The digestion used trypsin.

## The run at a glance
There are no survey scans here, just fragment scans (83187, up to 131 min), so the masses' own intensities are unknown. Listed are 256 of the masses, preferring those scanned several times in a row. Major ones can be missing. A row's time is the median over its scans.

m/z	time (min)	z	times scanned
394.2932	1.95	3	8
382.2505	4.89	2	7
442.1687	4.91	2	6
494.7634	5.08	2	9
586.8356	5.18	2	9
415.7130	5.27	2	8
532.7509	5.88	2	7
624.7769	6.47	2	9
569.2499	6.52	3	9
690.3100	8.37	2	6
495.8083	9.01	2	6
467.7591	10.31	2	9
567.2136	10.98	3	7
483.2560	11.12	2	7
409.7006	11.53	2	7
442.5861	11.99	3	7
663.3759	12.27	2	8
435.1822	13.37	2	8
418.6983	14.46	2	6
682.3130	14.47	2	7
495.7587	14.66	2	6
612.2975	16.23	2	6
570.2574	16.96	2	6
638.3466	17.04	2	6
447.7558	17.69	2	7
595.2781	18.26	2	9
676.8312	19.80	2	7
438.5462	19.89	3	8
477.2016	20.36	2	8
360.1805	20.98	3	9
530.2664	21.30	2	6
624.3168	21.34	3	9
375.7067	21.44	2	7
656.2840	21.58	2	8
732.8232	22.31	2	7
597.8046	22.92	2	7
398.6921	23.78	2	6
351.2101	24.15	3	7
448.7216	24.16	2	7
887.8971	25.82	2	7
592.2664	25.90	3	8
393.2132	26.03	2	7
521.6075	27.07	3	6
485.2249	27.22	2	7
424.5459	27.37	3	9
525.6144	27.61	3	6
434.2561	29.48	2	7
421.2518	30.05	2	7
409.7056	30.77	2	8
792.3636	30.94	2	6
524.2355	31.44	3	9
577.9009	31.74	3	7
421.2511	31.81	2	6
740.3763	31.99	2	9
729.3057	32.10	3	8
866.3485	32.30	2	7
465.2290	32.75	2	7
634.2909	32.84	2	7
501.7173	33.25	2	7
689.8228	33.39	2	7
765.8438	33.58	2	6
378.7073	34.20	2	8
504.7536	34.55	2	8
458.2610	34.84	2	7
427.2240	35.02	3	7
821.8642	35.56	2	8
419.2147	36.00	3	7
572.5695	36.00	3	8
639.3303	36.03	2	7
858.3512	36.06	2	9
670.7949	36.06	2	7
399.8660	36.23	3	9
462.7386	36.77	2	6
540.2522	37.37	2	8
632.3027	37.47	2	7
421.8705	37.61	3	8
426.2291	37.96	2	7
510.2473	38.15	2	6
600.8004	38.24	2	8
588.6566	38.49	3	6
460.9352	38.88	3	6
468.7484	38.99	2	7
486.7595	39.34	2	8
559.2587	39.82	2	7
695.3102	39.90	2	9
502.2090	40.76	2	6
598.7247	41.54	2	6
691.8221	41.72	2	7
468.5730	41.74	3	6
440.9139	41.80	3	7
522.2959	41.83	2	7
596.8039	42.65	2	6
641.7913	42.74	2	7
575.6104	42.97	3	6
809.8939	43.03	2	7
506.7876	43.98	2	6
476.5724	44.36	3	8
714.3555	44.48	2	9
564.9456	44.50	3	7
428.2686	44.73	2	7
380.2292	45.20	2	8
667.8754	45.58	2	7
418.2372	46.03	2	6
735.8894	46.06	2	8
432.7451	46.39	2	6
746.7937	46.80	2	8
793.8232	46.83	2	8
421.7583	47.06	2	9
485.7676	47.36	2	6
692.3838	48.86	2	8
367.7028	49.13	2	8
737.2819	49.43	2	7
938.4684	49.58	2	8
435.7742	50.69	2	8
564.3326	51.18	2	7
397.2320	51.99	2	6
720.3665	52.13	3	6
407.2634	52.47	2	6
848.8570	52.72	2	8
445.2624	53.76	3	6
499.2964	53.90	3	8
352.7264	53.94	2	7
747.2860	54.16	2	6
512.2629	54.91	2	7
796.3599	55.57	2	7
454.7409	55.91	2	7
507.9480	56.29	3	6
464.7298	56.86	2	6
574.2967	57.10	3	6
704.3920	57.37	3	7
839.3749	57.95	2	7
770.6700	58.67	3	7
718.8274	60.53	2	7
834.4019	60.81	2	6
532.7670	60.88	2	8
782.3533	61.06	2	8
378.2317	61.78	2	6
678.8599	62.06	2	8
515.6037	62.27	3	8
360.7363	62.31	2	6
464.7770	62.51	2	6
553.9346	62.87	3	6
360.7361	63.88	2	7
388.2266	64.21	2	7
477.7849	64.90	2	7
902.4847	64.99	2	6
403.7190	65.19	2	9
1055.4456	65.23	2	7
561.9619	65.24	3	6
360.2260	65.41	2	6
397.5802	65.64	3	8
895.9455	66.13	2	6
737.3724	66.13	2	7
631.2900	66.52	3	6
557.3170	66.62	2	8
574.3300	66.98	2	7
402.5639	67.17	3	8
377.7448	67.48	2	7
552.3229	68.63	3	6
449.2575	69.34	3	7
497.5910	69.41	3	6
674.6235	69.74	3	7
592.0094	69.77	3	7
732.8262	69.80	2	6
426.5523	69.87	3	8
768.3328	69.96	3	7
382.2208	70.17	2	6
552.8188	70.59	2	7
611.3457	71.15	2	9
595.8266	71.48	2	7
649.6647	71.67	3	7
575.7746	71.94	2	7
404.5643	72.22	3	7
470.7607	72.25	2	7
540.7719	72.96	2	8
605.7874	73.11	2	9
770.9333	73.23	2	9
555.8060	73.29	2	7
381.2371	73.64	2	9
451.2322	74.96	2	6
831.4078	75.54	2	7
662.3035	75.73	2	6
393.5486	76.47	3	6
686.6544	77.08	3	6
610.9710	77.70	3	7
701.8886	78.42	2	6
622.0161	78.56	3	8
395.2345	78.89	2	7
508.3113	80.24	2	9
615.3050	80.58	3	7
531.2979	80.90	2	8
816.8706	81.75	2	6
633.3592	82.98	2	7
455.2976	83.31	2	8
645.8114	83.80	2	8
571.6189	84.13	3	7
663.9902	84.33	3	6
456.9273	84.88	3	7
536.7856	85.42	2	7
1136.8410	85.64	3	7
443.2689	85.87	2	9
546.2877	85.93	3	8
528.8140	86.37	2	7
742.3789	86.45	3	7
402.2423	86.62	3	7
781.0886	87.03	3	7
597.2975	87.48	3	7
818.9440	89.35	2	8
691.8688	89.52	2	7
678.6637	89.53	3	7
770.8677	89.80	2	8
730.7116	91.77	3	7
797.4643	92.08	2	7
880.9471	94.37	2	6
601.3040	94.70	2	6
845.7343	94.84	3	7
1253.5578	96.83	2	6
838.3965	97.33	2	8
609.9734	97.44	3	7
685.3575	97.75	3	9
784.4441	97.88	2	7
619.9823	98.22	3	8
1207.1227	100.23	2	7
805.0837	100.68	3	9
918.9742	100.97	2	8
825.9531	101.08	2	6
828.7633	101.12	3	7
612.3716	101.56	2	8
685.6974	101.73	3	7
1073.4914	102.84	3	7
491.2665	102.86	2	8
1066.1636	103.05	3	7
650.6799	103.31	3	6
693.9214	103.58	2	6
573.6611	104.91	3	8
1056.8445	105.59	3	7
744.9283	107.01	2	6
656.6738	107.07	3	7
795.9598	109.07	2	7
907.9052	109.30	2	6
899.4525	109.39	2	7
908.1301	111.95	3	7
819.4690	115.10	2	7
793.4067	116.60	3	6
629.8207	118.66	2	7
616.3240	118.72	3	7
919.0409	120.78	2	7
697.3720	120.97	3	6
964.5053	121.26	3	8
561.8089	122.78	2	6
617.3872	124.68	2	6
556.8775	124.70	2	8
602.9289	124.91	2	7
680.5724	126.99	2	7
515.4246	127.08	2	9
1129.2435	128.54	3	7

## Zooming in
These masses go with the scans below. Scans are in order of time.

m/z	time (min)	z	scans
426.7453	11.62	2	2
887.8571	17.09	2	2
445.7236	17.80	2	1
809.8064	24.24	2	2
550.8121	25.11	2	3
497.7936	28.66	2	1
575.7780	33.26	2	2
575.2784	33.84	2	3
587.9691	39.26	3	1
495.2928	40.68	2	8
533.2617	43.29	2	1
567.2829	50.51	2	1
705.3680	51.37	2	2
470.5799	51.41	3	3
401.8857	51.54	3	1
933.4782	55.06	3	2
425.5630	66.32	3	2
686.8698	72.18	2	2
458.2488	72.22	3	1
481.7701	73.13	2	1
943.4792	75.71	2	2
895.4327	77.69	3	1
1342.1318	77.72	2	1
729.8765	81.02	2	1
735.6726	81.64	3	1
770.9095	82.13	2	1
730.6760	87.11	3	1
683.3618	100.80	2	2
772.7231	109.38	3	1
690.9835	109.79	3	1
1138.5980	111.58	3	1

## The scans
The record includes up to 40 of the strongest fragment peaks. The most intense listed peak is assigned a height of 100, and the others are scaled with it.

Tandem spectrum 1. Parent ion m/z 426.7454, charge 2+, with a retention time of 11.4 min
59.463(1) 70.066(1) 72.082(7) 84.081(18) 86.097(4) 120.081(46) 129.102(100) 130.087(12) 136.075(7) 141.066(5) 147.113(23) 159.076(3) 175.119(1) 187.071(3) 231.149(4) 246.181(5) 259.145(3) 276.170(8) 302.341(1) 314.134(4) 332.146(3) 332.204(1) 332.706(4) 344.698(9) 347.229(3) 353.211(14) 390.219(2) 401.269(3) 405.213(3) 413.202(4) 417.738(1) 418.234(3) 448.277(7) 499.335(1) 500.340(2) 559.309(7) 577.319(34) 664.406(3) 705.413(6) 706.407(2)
Proposed peptide: FKETTVK
Confidence: very strong, 99%
Lower-ranked matches: n/a
Fragment annotation:
immonium V	72.082
immonium K-17	84.081
immonium F	120.081
y1-18	129.102
y1-17	130.087
y1	147.113
y2	246.181
b2-17	259.145
b2	276.170
int ETT-18	314.134
int ETT	332.146
y6-17(2+)	344.698
y3	347.229
y6(2+)	353.211
b3	405.213
precursor-18(2+)	417.738
precursor-17(2+)	418.234
y4	448.277
y5-18	559.309
y5	577.319
y6	705.413

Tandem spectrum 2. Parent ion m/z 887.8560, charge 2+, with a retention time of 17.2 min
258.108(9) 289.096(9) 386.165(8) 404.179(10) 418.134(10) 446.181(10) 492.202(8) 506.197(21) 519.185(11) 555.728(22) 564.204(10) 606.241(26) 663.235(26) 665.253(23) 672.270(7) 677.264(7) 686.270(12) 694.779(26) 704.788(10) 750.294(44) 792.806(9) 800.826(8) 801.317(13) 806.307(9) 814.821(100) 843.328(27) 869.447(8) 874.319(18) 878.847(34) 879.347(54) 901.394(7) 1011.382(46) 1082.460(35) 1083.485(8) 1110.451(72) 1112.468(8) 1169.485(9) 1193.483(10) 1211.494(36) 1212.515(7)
Proposed peptide: RC[Carbamidomethyl]EC[Carbamidomethyl]GPGGHVTC[Carbamidomethyl]QEGA
Confidence: very strong, 99%
Lower-ranked matches: n/a
Fragment annotation:
y3-18	258.108
int C[Carbamidomethyl]Q	289.096
y4-18	386.165
y4	404.179
int C[Carbamidomethyl]QE	418.134
b3	446.181
b9(2+)	506.197
int TC[Carbamidomethyl]QE	519.185
b10(2+)	555.728
y5	564.204
b11(2+)	606.241
b5	663.235
y6	665.253
b12-18(2+)	677.264
b12(2+)	686.270
b13(2+)	750.294
b14-17(2+)	806.307
b14(2+)	814.821
b15(2+)	843.328
b8	874.319
precursor-18(2+)	878.847
precursor-17(2+)	879.347
y8	901.394
b9	1011.382
a10	1082.460
b10	1110.451
y11	1112.468
y12	1169.485
b11-18	1193.483
b11	1211.494

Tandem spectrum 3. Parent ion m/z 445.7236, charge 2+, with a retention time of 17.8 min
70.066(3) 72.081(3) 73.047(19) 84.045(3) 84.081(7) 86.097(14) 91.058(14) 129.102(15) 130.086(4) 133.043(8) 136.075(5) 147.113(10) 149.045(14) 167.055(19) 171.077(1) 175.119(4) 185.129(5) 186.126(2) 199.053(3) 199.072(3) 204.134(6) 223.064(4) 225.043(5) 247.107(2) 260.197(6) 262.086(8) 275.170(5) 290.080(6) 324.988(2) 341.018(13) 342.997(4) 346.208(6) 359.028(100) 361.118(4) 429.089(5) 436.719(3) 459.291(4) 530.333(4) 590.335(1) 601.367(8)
Proposed peptide: C[Carbamidomethyl]EAAIAAGK
Confidence: very strong, 99%
Lower-ranked matches: n/a
Fragment annotation:
immonium E-18	84.045
immonium K-17	84.081
immonium L/I	86.097
y1-18	129.102
y1-17	130.086
a1	133.043
y1	147.113
y2	204.134
a2	262.086
y3	275.170
b2	290.080
y4	346.208
b3	361.118
precursor-18(2+)	436.719
y5	459.291
y6	530.333
y7	601.367

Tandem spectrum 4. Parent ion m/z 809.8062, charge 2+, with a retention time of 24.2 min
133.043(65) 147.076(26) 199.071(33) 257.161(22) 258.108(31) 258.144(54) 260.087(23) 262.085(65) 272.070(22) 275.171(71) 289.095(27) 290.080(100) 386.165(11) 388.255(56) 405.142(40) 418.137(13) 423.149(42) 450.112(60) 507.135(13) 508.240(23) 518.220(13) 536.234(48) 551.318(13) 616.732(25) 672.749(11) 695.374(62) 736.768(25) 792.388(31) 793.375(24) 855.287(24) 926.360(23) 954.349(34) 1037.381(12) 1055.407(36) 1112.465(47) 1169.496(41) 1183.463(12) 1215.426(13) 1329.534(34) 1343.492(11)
Relative to scan 2, the neutral mass is about 156.10 Da lighter. Recurring here: that scan's y11 and y12. Shifted by that mass: scan 2's b3 to 290.080 (b2 here), b5 to 507.135 (b4 here), b9 to 855.287 (b8 here), b10 to 954.349 (b9 here), b11 to 1055.407 (b10 here).
Proposed peptide: C[Carbamidomethyl]EC[Carbamidomethyl]GPGGHVTC[Carbamidomethyl]QEGA
Confidence: very strong, 99%
Lower-ranked matches: n/a
Fragment annotation:
a1	133.043
y2	147.076
y3-18	258.108
a2	262.085
b2-18	272.070
int C[Carbamidomethyl]Q	289.095
b2	290.080
y4-18	386.165
int C[Carbamidomethyl]QE	418.137
b3	450.112
b4	507.135
b13(2+)	736.768
b8	855.287
a9	926.360
b9	954.349
b10-18	1037.381
b10	1055.407
y11	1112.465
y12	1169.496
b11	1215.426
y13	1329.534
b12	1343.492

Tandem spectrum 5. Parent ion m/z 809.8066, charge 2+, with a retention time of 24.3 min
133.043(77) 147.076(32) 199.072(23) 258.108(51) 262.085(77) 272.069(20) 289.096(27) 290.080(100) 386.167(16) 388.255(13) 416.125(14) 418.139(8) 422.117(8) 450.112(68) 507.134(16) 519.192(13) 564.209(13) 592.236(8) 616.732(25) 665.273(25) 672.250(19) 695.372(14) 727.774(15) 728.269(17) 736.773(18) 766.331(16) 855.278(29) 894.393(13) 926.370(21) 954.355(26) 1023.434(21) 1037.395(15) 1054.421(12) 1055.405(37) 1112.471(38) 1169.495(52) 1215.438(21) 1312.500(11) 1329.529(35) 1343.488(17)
The same precursor as scan 4 and at about the same time. Recurring here: that scan's b10, b11, b12, b13(2+), y2, y11, y12 and y13.
Proposed peptide: C[Carbamidomethyl]EC[Carbamidomethyl]GPGGHVTC[Carbamidomethyl]QEGA
Confidence: very strong, 99%
Lower-ranked matches: n/a
Fragment annotation:
a1	133.043
y2	147.076
y3-18	258.108
a2	262.085
b2-18	272.069
int C[Carbamidomethyl]Q	289.096
b2	290.080
y4-18	386.167
int C[Carbamidomethyl]QE	418.139
a3	422.117
b3	450.112
b4	507.134
b10-18(2+)	519.192
y5	564.209
y13(2+)	665.273
b12(2+)	672.250
b13-18(2+)	727.774
b13-17(2+)	728.269
b13(2+)	736.773
b8	855.278
b9	954.355
b10-18	1037.395
b10	1055.405
y11	1112.471
y12	1169.495
b11	1215.438
y13-17	1312.500
y13	1329.529
b12	1343.488

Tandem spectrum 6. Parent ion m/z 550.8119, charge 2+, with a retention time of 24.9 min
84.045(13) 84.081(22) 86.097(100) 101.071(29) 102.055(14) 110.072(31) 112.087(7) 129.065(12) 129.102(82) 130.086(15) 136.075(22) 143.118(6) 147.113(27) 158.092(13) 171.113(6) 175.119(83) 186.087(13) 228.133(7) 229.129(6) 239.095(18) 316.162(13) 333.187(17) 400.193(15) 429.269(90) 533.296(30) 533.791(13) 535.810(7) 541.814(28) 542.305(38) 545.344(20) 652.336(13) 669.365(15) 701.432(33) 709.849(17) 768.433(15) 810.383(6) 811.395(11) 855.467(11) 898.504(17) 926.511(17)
Proposed peptide: AGVVARDVSAR
Confidence: strong, 85%
Lower-ranked matches: anything else [very weak, 15%]
Fragment annotation:
a2	101.071
immonium R-17	112.087
b2	129.065
y1-17	158.092
y1	175.119
b3	228.133
y2-17	229.129
y3-17	316.162
y3	333.187
b7-17	652.336
b7	669.365
b8	768.433
b9	855.467
a10	898.504
b10	926.511

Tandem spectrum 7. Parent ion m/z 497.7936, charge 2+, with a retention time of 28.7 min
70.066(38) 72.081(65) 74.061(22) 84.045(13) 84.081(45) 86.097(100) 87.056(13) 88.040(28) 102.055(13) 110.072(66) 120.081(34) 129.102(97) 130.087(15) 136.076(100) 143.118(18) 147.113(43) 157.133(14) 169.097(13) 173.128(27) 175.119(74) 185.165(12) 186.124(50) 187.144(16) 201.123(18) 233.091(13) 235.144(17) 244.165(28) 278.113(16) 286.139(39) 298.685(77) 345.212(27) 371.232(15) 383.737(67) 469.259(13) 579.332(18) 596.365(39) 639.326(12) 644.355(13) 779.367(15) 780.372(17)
Proposed peptide: unassigned

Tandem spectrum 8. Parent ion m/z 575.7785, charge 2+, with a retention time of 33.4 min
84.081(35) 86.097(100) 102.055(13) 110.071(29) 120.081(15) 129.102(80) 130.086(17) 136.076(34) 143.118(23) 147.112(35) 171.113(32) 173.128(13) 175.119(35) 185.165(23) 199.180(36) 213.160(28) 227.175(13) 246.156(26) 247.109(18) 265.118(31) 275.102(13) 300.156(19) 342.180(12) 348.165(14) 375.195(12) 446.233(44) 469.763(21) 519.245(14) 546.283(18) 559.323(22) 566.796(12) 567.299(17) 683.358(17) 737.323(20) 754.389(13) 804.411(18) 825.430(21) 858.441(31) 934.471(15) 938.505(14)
Proposed peptide: VAELAM[Oxidation]DAASR via the M+1 peak
Confidence: weak, 50%
Lower-ranked matches: anything else [weak, 50%]
Fragment annotation:
immonium L/I	86.097
immonium E	102.055
a2	143.118
b2	171.113
y1	175.119
b3	300.156
y7	737.323

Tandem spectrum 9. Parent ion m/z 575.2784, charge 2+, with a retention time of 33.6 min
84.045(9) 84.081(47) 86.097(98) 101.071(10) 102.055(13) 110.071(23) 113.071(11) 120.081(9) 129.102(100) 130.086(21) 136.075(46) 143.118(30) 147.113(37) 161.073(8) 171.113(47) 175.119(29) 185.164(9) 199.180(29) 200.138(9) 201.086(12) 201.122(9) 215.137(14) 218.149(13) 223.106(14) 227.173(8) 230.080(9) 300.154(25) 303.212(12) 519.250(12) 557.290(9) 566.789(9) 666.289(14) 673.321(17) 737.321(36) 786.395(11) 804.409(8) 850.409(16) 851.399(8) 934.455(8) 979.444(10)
Proposed peptide: VAELAM[Oxidation]DAASR
Confidence: strong, 90%
Lower-ranked matches: n/a
Fragment annotation:
immonium E-18	84.045
immonium L/I	86.097
immonium E	102.055
a2	143.118
b2	171.113
y1	175.119
b3	300.154
y5	519.250
y6	666.289
y7-64	673.321
y7	737.321
y8	850.409
y9	979.444

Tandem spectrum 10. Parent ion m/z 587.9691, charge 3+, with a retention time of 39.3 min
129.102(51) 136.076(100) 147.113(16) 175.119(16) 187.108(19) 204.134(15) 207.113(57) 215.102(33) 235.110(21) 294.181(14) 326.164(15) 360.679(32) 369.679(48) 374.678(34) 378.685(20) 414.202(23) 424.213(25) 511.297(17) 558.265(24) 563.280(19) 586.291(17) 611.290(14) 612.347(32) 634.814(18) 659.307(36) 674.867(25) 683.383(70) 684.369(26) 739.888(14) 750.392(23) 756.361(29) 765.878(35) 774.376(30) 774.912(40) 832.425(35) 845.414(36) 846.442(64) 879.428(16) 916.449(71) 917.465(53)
Proposed peptide: RGDIGSTSAAYATGHLGK
Confidence: very strong, 99%
Lower-ranked matches: n/a
Fragment annotation:
y1-18	129.102
immonium Y	136.076
y1	147.113
y2-17	187.108
y2	204.134
int AY-28	207.113
int AY	235.110
b8-18(2+)	378.685
b9-18(2+)	414.202
y5	511.297
b6	586.291
y6	612.347
y7	683.383
b8-18	756.361
y16-18(2+)	765.878
b8	774.376
b9	845.414
y8	846.442
b10	916.449

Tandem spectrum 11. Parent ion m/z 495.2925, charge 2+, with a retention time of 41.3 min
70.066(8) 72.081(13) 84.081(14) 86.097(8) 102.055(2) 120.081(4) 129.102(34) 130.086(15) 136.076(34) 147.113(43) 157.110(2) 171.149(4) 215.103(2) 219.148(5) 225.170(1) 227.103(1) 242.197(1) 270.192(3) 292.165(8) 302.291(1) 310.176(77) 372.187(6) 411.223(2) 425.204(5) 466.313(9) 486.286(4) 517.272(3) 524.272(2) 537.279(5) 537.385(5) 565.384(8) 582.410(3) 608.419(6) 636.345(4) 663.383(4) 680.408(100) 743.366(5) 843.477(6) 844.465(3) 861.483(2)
Proposed peptide: RLPVVDYK
Confidence: very strong, 99%
Lower-ranked matches: n/a
Fragment annotation:
immonium P	70.066
immonium V	72.081
immonium K-17	84.081
immonium L/I	86.097
y1-18	129.102
y1-17	130.086
immonium Y	136.076
y1	147.113
int VD	215.103
a2	242.197
b2	270.192
y2-18	292.165
y2	310.176
int PVVD	411.223
y3	425.204
b4	466.313
precursor-18(2+)	486.286
y4	524.272
a5	537.385
b5	565.384
b6-17	663.383
b6	680.408
b7	843.477

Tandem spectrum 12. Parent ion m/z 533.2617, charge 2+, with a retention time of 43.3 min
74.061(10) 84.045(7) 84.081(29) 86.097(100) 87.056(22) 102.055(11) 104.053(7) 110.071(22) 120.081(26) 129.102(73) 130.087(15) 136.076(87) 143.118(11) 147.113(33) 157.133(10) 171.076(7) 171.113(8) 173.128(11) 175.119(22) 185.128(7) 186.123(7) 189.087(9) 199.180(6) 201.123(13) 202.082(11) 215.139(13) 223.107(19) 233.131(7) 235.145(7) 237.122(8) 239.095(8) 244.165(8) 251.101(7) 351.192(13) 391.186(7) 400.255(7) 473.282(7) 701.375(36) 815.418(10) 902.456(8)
Proposed peptide: YSNPMQVAR
Confidence: very strong, 99%
Lower-ranked matches: n/a
Fragment annotation:
immonium Q-17	84.045
immonium N	87.056
immonium M	104.053
immonium Y	136.076
y1	175.119
a2	223.107
b2	251.101
y6(2+)	351.192
y4	473.282
y6	701.375
y7	815.418
y8	902.456

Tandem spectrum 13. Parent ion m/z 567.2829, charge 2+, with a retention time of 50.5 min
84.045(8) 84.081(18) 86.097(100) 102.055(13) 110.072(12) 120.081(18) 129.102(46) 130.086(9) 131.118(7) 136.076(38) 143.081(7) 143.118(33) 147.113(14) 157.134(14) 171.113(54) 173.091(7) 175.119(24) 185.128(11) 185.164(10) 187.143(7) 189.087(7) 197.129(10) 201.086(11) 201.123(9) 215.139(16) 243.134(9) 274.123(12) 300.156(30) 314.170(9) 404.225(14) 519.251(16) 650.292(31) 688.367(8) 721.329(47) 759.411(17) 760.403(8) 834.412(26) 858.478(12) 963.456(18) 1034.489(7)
Relative to scan 9, this peptide measures about 15.99 Da lighter. The peaks in common include that scan's b2, b3, y1 and y5. Shifted by that mass: that scan's y6 to 650.292, y7 to 721.329, y8 to 834.412, y9 to 963.456.
Proposed peptide: VAELAMDAASR
Confidence: very strong, 99%
Lower-ranked matches: n/a
Fragment annotation:
immonium E-18	84.045
immonium L/I	86.097
immonium E	102.055
int AA	143.081
a2	143.118
int LA-28	157.134
b2	171.113
int AE-28	173.091
y1	175.119
int LA	185.128
int AE	201.086
int EL-28	215.139
int EL	243.134
b3	300.156
int AEL	314.170
y4	404.225
y5	519.251
y6	650.292
y7	721.329
y8	834.412
y9	963.456
y10	1034.489

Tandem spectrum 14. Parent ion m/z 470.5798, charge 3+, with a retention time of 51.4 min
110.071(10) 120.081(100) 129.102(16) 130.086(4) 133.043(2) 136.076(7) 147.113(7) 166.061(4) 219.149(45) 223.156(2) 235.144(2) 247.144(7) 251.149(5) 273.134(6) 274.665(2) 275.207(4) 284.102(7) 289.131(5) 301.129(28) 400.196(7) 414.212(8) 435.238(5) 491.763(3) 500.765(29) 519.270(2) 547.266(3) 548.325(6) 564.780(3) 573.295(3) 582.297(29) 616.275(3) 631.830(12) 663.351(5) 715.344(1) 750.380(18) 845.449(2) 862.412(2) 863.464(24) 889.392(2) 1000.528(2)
Proposed peptide: FVYHLSDLC[Carbamidomethyl]KK
Confidence: very strong, 99%
Lower-ranked matches: n/a
Fragment annotation:
immonium H	110.071
immonium F	120.081
y1-18	129.102
y1-17	130.086
immonium C(cam)	133.043
immonium Y	136.076
y1	147.113
a2	219.149
int HL-28	223.156
b2	247.144
int HL	251.149
int YH-28	273.134
y4(2+)	274.665
y2	275.207
int C[Carbamidomethyl]K	289.131
int YH	301.129
int VYH	400.196
int YHL	414.212
y3	435.238
y8-18(2+)	491.763
y8(2+)	500.765
a4	519.270
b4	547.266
y4	548.325
y9-18(2+)	573.295
y9(2+)	582.297
y10(2+)	631.830
y5	663.351
y6	750.380
y7-18	845.449
b7	862.412
y7	863.464
y8	1000.528

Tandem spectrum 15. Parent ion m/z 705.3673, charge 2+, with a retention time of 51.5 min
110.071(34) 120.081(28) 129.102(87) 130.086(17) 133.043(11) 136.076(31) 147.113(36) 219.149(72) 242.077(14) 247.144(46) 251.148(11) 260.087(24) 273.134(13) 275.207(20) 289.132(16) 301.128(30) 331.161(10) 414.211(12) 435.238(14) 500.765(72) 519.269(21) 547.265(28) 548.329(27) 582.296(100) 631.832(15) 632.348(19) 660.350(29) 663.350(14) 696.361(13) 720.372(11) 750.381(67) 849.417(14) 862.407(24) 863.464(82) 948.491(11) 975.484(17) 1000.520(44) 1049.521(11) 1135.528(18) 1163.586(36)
Same neutral mass as scan 14, at another charge and at about the same time. Recurring here: that scan's y3, y5, y6, y7, y8, y8(2+), y9(2+) and y10(2+).
Proposed peptide: FVYHLSDLC[Carbamidomethyl]KK
Confidence: very strong, 99%
Lower-ranked matches: n/a
Fragment annotation:
immonium H	110.071
immonium F	120.081
y1-18	129.102
y1-17	130.086
immonium C(cam)	133.043
immonium Y	136.076
y1	147.113
a2	219.149
b2	247.144
int HL	251.148
int YH-28	273.134
y2	275.207
int C[Carbamidomethyl]K	289.132
int YH	301.128
int YHL	414.211
y3	435.238
y8(2+)	500.765
a4	519.269
b4	547.265
y9(2+)	582.296
y10(2+)	631.832
b5	660.350
y5	663.350
precursor-18(2+)	696.361
y6	750.381
b7	862.407
y7	863.464
b8	975.484
y8	1000.520
b9	1135.528
y9	1163.586

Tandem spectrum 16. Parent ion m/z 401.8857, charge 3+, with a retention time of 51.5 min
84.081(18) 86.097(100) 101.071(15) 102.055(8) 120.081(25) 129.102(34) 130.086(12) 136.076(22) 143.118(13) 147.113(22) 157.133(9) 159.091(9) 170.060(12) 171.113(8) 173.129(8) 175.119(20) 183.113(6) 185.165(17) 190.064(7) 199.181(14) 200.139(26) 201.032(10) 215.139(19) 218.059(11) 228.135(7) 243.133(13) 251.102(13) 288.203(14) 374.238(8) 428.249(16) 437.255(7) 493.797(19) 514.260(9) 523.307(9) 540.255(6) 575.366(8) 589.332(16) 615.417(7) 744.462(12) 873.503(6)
Proposed peptide: GC[Carbamidomethyl]LEELKNLK
Confidence: very strong, 99%
Lower-ranked matches: n/a
Fragment annotation:
immonium K-17	84.081
immonium L/I	86.097
immonium E	102.055
y1-18	129.102
y1-17	130.086
y1	147.113
a2	190.064
b2	218.059
y3	374.238
y7-18(2+)	428.249
y7(2+)	437.255
y8(2+)	493.797
y5	615.417
y6	744.462
y7	873.503

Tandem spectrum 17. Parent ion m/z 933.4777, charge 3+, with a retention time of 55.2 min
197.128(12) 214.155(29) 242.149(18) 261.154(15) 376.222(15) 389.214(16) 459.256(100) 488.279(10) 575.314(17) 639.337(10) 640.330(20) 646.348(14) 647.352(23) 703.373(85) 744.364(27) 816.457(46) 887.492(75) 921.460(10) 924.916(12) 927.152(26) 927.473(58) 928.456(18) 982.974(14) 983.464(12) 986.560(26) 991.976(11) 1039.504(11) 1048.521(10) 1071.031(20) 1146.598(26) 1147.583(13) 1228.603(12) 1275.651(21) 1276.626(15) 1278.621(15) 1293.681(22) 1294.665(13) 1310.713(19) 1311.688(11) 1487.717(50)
Proposed peptide: QLTGKEPSKN[Deamidated]LNPDEC[Carbamidomethyl]VALGASVQGGK
Confidence: very weak, 35%
Lower-ranked matches: QLTGKEPSKNLN[Deamidated]PDEC[Carbamidomethyl]VALGASVQGGK [very weak, 30%]; QLTGKEPSKNLNPDEC[Carbamidomethyl]VALGASVQGGK via the M+1 peak [very weak, 20%]; anything else [very weak, 15%]
The 1 Da shift has two readings: isotope or deamidation.
Fragment annotation, taking the likeliest candidate:
a2	214.155
b2	242.149
y3	261.154
y4	389.214
y5	488.279
y6	575.314
b6-18	639.337
b6-17	640.330
y7	646.348
y8	703.373
y15(2+)	744.364
y9	816.457
y10	887.492
precursor-18(3+)	927.473
b18-18(2+)	982.974
b18-17(2+)	983.464
y11	986.560
b18(2+)	991.976
b19-18(2+)	1039.504
b19(2+)	1048.521
y12	1146.598
y24(2+)	1228.603
y13	1275.651
b12-18	1293.681
b12-17	1294.665
b12	1311.688
y15	1487.717

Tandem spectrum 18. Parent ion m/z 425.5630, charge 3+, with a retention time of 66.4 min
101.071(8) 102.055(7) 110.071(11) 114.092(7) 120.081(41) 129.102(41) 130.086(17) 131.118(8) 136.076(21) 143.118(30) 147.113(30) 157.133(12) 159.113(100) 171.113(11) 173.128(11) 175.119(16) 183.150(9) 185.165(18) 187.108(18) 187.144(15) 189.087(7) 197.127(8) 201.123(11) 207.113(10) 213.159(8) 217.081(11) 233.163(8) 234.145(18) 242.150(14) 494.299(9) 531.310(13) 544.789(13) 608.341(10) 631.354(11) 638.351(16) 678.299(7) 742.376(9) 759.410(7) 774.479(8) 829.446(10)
Proposed peptide: SVDTIQHFLSK
Confidence: very strong, 99%
Lower-ranked matches: n/a
Fragment annotation:
immonium Q	101.071
immonium H	110.071
immonium F	120.081
y1-18	129.102
y1-17	130.086
y1	147.113
a2	159.113
int LS-28	173.128
b2	187.108
int DT-28	189.087
int LS	201.123
int DT	217.081
y2	234.145
int IQ	242.150
y4	494.299
y9(2+)	544.789
y5	631.354
y6	759.410

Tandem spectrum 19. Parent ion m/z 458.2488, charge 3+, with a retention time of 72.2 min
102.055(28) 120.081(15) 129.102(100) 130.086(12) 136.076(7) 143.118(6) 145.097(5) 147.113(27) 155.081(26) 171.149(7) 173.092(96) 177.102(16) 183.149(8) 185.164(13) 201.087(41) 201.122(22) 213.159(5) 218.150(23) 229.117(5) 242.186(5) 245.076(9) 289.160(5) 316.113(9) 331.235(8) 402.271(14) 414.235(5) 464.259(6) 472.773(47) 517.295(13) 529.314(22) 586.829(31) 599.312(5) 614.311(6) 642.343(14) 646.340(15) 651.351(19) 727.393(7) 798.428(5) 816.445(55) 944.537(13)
Proposed peptide: AEDIKGIEDALAK
Confidence: very strong, 99%
Lower-ranked matches: n/a
Fragment annotation:
immonium E	102.055
y1-18	129.102
y1-17	130.086
y1	147.113
a2	173.092
b2	201.087
y2-17	201.122
y2	218.150
int DI	229.117
int IK	242.186
int ED	245.076
b3	316.113
y3	331.235
y4	402.271
int DIKG	414.235
y9-17(2+)	464.259
y9(2+)	472.773
y5	517.295
y10(2+)	529.314
y11(2+)	586.829
b6	614.311
y12-18(2+)	642.343
y6	646.340
y12(2+)	651.351
b7	727.393
y8-18	798.428
y8	816.445
y9	944.537

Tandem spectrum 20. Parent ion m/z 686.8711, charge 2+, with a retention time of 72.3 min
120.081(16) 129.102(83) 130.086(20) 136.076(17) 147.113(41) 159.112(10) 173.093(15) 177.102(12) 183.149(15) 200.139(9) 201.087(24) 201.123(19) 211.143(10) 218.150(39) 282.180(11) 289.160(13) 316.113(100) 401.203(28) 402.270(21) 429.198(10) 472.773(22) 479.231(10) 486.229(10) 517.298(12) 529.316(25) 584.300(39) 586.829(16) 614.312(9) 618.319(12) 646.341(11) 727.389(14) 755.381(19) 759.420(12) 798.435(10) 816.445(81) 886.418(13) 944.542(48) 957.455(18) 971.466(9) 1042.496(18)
The same neutral mass as scan 19, at another charge and at about the same time. Shared peaks include that scan's y4, y5, y6, y8, y9, y9(2+), y10(2+) and y11(2+).
Proposed peptide: AEDIKGIEDALAK
Confidence: very strong, 99%
Lower-ranked matches: n/a
Fragment annotation:
y1-18	129.102
y1-17	130.086
y1	147.113
a2	173.093
y2-18	200.139
b2	201.087
y2-17	201.123
y2	218.150
b3	316.113
a4	401.203
y4	402.270
b4	429.198
y9(2+)	472.773
y5	517.298
y10(2+)	529.316
y11(2+)	586.829
b6	614.312
y6	646.341
y7	759.420
y8-18	798.435
y8	816.445
y9	944.542
b9	971.466
b10	1042.496

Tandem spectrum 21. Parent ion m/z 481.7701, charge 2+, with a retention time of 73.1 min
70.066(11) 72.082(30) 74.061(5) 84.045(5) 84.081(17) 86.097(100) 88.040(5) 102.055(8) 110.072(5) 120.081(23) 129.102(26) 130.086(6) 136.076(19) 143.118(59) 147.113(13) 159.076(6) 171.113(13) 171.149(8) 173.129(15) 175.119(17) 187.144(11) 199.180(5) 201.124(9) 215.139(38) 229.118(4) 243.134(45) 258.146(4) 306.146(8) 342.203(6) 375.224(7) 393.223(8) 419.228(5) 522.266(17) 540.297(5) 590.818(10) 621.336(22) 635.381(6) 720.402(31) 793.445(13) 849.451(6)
Proposed peptide: LEVVEAFR
Confidence: very strong, 99%
Lower-ranked matches: n/a
Fragment annotation:
immonium V	72.082
immonium E-18	84.045
immonium L/I	86.097
immonium E	102.055
immonium F	120.081
y1	175.119
int EV-28	201.124
a2	215.139
int EV	229.118
b2	243.134
b3	342.203
y3	393.223
y4	522.266
y5	621.336
y6	720.402
y7	849.451

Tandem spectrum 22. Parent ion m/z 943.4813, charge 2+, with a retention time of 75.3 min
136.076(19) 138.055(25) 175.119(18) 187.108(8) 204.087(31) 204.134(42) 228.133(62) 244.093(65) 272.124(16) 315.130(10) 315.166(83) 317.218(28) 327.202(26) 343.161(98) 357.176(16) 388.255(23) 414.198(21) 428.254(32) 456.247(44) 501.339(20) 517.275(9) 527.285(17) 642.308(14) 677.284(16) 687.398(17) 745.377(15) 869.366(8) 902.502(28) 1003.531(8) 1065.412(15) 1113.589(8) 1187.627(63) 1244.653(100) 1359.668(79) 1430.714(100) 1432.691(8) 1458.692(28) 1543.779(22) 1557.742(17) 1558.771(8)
Proposed peptide: AGDVIADGPSTSQGELALGK
Confidence: very strong, 99%
Lower-ranked matches: n/a
Fragment annotation:
y2-17	187.108
y2	204.134
b3	244.093
int GDV	272.124
int QGE	315.130
a4	315.166
y3	317.218
b4	343.161
int IADG	357.176
y4	388.255
b5	456.247
y5	501.339
b6	527.285
b7	642.308
y7	687.398
y9	902.502
y10	1003.531
y12	1187.627
y13	1244.653
y14	1359.668
y15	1430.714
y16	1543.779

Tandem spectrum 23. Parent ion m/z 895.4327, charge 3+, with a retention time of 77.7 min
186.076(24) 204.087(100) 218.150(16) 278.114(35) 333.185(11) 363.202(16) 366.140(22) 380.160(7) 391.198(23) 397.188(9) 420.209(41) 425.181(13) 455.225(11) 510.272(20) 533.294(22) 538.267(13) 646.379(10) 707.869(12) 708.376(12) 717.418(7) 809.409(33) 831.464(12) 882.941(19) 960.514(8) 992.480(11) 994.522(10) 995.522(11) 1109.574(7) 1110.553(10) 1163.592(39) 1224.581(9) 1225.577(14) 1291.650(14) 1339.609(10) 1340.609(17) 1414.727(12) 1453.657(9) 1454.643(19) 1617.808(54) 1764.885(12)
Proposed peptide: unknown

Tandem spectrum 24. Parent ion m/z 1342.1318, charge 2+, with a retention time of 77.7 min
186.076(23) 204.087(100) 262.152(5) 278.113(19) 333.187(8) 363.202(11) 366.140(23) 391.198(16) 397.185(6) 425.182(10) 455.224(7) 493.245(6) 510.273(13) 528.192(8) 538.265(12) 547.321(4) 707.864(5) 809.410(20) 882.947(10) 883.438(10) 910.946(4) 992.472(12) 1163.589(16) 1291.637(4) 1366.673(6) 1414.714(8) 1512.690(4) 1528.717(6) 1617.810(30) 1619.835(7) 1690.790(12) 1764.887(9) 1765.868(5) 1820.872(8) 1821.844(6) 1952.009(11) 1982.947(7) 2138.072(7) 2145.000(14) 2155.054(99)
Proposed peptide: GGYIFPTQQPN[Glycan:HexNAc2Hex2]TTTLASR via the M+1 peak
Confidence: strong, 90%
Lower-ranked matches: n/a
Fragment annotation:
oxonium HexNAc-H2O	186.076
oxonium HexNAc	204.087
y2	262.152
b3	278.113
y3	333.187
a4	363.202
oxonium HexHexNAc	366.140
b4	391.198
int PTQQ	455.224
a5	510.273
oxonium Hex2HexNAc	528.192
b5	538.265
y5	547.321
y13(2+)	707.864
y16-17(2+)	910.946
b9	992.472
y13	1414.714
b15	1619.835
Y0	1952.009
Y1	2155.054

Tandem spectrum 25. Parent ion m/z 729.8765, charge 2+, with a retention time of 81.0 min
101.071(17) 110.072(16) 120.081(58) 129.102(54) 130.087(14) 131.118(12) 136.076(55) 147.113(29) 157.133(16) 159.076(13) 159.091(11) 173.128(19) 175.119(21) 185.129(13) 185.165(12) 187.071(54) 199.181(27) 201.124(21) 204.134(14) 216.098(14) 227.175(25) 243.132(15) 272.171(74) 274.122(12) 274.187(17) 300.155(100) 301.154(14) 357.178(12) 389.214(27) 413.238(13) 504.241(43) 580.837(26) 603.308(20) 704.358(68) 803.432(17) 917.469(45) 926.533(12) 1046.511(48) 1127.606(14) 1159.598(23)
Proposed peptide: N[Deamidated]ALLENVTVDANGK
Confidence: very strong, 98%
Lower-ranked matches: n/a
Fragment annotation:
y1-18	129.102
y1-17	130.087
y1	147.113
int AL-28	157.133
a2	159.076
int VT-28	173.128
int AL	185.129
b2	187.071
int LL-28	199.181
int VT	201.124
y2	204.134
int LL	227.175
int LE	243.132
b3	300.155
y3-17	301.154
int LEN	357.178
y4	389.214
b4	413.238
y5	504.241
y6	603.308
y7	704.358
y8	803.432
y9	917.469
y10	1046.511
y11	1159.598

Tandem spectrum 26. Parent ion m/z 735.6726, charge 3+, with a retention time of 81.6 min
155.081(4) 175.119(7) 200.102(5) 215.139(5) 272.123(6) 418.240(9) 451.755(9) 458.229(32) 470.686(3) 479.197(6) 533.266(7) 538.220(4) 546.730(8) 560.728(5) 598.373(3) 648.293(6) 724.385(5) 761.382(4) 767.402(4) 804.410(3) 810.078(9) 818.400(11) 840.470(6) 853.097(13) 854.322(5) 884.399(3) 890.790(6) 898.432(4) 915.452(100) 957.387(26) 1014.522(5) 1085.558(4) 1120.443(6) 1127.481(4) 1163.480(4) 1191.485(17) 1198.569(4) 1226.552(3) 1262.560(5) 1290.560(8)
Proposed peptide: M[Oxidation]RDFYNGGYAVPGLDDTAAR
Confidence: very strong, 99%
Lower-ranked matches: n/a
Fragment annotation:
int PG	155.081
y1	175.119
y4	418.240
y9(2+)	458.229
b8-17(2+)	470.686
b8(2+)	479.197
y5	533.266
b9(2+)	560.728
y6	648.293
y7	761.382
y8	818.400
y9-17	898.432
y9	915.452
b8	957.387
y10	1014.522
y11	1085.558
b9	1120.443
b10-64	1127.481
b10	1191.485
b11-64	1226.552
a11	1262.560
b11	1290.560

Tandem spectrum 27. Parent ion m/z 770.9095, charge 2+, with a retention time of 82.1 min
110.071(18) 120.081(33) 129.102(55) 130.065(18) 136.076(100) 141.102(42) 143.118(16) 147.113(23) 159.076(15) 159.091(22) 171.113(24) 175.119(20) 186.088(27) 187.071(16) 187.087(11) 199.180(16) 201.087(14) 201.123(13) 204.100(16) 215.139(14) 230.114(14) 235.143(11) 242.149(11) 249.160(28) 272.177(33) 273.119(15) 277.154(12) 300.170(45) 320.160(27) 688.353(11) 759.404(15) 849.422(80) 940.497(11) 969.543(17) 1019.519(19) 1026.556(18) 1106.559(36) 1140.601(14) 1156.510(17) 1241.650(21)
Proposed peptide: LWTNGPIADKLQQG
Confidence: very strong, 99%
Lower-ranked matches: n/a
Fragment annotation:
immonium W	159.091
y2-18	186.088
y2-17	187.071
y2	204.100
a2	272.177
int TNG	273.119
b2	300.170
y6	688.353
y7	759.404
y9	969.543
y10	1026.556
y11	1140.601
y12	1241.650

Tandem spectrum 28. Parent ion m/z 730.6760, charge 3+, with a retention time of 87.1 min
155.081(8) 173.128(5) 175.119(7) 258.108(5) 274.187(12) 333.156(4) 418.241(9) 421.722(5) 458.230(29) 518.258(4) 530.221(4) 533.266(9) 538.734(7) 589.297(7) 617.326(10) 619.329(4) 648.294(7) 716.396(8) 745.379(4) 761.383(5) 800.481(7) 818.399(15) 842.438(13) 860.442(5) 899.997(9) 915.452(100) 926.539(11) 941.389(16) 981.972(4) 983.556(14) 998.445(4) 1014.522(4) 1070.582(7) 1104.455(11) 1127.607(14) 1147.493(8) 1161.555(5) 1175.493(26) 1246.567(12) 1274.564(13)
Proposed peptide: MRDFYNGGYAVPGLDDTAAR via the M+1 peak
Confidence: very strong, 99%
Lower-ranked matches: n/a
Fragment annotation:
int PG	155.081
y1	175.119
y4	418.241
y9(2+)	458.230
y5	533.266
y6	648.294
y7	761.383
y8	818.399
y9	915.452
b8	941.389
y10	1014.522
b9	1104.455
a10	1147.493
b10	1175.493
a11	1246.567
b11	1274.564

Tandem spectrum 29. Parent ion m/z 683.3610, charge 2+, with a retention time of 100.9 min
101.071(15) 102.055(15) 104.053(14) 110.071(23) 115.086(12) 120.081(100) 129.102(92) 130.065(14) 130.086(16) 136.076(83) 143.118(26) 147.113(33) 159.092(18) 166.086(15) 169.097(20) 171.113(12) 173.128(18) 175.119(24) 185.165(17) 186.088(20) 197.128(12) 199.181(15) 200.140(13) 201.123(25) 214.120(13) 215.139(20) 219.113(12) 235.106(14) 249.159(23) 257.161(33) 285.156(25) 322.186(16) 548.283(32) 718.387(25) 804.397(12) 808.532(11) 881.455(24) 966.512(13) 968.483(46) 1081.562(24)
Proposed peptide: AGGVLSYGIPEFR
Confidence: very strong, 99%
Lower-ranked matches: n/a
Fragment annotation:
a2	101.071
immonium E	102.055
immonium F	120.081
immonium Y	136.076
int GI-28	143.118
int GI	171.113
int LS-28	173.128
y1	175.119
b3	186.088
int LS	201.123
int GGV	214.120
a4	257.161
b4	285.156
y2	322.186
y4	548.283
y6	718.387
y7	881.455
y8	968.483
y9	1081.562

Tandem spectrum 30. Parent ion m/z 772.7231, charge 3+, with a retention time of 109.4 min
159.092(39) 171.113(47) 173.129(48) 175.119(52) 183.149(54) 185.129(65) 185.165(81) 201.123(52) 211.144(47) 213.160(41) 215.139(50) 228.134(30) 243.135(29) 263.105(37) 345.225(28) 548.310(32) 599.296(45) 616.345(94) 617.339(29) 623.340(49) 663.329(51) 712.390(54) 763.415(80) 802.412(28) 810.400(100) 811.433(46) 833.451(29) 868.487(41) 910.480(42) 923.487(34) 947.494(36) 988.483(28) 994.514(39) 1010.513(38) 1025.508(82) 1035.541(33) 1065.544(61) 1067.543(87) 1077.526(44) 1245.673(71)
Proposed peptide: PIVSSDIVGMSYGSLFDATQTK
Confidence: strong, 90%
Lower-ranked matches: n/a
Fragment annotation:
a2	183.149
b2	211.144
y5	548.310
b6	599.296
y6	663.329
b7	712.390
y7	810.400
b9	868.487
y8	923.487
y9	1010.513
y10	1067.543

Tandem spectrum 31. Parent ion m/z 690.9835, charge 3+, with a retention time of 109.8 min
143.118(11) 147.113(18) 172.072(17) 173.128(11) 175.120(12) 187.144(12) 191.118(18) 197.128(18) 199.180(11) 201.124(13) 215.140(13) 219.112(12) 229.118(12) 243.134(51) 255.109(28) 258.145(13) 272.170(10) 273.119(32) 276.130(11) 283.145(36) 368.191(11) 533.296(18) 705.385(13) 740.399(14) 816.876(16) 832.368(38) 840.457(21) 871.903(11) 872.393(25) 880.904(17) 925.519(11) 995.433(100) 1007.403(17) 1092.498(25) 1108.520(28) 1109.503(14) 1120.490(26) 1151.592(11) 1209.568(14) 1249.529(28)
Proposed peptide: FYQAEMEELDFISAVEK with a sodium ion in place of a proton (+21.982 Da) (unlocalised)
Confidence: weak, 40%
Lower-ranked matches: anything else [weak, 60%]
Fragment annotation:
y1	147.113
y2-18	258.145
a2	283.145
y5	533.296
y14(2+)	816.876
y15-18(2+)	871.903
y15-17(2+)	872.393
y15(2+)	880.904

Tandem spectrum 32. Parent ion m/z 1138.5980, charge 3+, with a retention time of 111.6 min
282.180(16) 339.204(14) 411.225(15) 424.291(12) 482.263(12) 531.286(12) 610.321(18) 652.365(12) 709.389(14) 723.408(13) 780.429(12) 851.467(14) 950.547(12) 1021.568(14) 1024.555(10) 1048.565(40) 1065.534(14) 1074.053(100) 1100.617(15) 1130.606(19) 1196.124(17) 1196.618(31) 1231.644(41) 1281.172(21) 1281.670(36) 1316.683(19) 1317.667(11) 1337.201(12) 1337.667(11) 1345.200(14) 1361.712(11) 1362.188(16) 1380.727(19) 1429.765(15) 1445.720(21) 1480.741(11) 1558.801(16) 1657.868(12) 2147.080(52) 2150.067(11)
Proposed peptide: AGLPIAEAQVAMIPQTYVELTDEQALKDLQR via the M+2 peak
Confidence: very strong, 99%
Lower-ranked matches: n/a
Fragment annotation:
int PIA	282.180
b4	339.204
int PIAE	411.225
int PIAEA	482.263
y4	531.286
int PIAEAQ	610.321
b7	652.365
b8	723.408
b9	851.467
b10	950.547
b11	1021.568
y18-17(2+)	1065.534
y18(2+)	1074.053
y9	1100.617
y19(2+)	1130.606
y20(2+)	1196.124
y20(2+) isotope	1196.618
y21(2+)	1231.644
y22(2+)	1281.172
y22(2+) isotope	1281.670
y11	1316.683
y23(2+)	1345.200
y24(2+)	1380.727
y12	1429.765
y26(2+)	1480.741
y13	1558.801
y14	1657.868
y18	2147.080

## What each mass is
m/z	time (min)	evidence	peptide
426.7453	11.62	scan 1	FKETTVK
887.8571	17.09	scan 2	RC[Carbamidomethyl]EC[Carbamidomethyl]GPGGHVTC[Carbamidomethyl]QEGA
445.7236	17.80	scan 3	C[Carbamidomethyl]EAAIAAGK
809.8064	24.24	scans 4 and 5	C[Carbamidomethyl]EC[Carbamidomethyl]GPGGHVTC[Carbamidomethyl]QEGA
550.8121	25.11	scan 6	AGVVARDVSAR
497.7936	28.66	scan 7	no label
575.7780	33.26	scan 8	VAELAM[Oxidation]DAASR via the M+1 peak (uncertain)
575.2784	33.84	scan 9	VAELAM[Oxidation]DAASR
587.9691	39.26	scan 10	RGDIGSTSAAYATGHLGK
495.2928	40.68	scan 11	RLPVVDYK
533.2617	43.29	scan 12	YSNPMQVAR
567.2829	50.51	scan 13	VAELAMDAASR
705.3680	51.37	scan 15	FVYHLSDLC[Carbamidomethyl]KK
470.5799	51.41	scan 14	FVYHLSDLC[Carbamidomethyl]KK
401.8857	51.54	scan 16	GC[Carbamidomethyl]LEELKNLK
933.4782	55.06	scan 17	QLTGKEPSKN[Deamidated]LNPDEC[Carbamidomethyl]VALGASVQGGK (uncertain)
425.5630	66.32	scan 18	SVDTIQHFLSK
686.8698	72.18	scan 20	AEDIKGIEDALAK
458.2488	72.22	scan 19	AEDIKGIEDALAK
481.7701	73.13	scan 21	LEVVEAFR
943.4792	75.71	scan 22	AGDVIADGPSTSQGELALGK
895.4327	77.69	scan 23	no label
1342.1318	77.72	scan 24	GGYIFPTQQPN[Glycan:HexNAc2Hex2]TTTLASR via the M+1 peak
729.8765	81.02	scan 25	N[Deamidated]ALLENVTVDANGK
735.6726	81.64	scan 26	M[Oxidation]RDFYNGGYAVPGLDDTAAR
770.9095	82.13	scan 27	LWTNGPIADKLQQG
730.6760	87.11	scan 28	MRDFYNGGYAVPGLDDTAAR via the M+1 peak
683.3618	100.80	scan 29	AGGVLSYGIPEFR
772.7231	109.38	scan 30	PIVSSDIVGMSYGSLFDATQTK
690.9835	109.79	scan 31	FYQAEMEELDFISAVEK + a sodium ion in place of a proton (+21.982 Da) (site open) (only a guess)
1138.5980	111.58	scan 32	AGLPIAEAQVAMIPQTYVELTDEQALKDLQR via the M+2 peak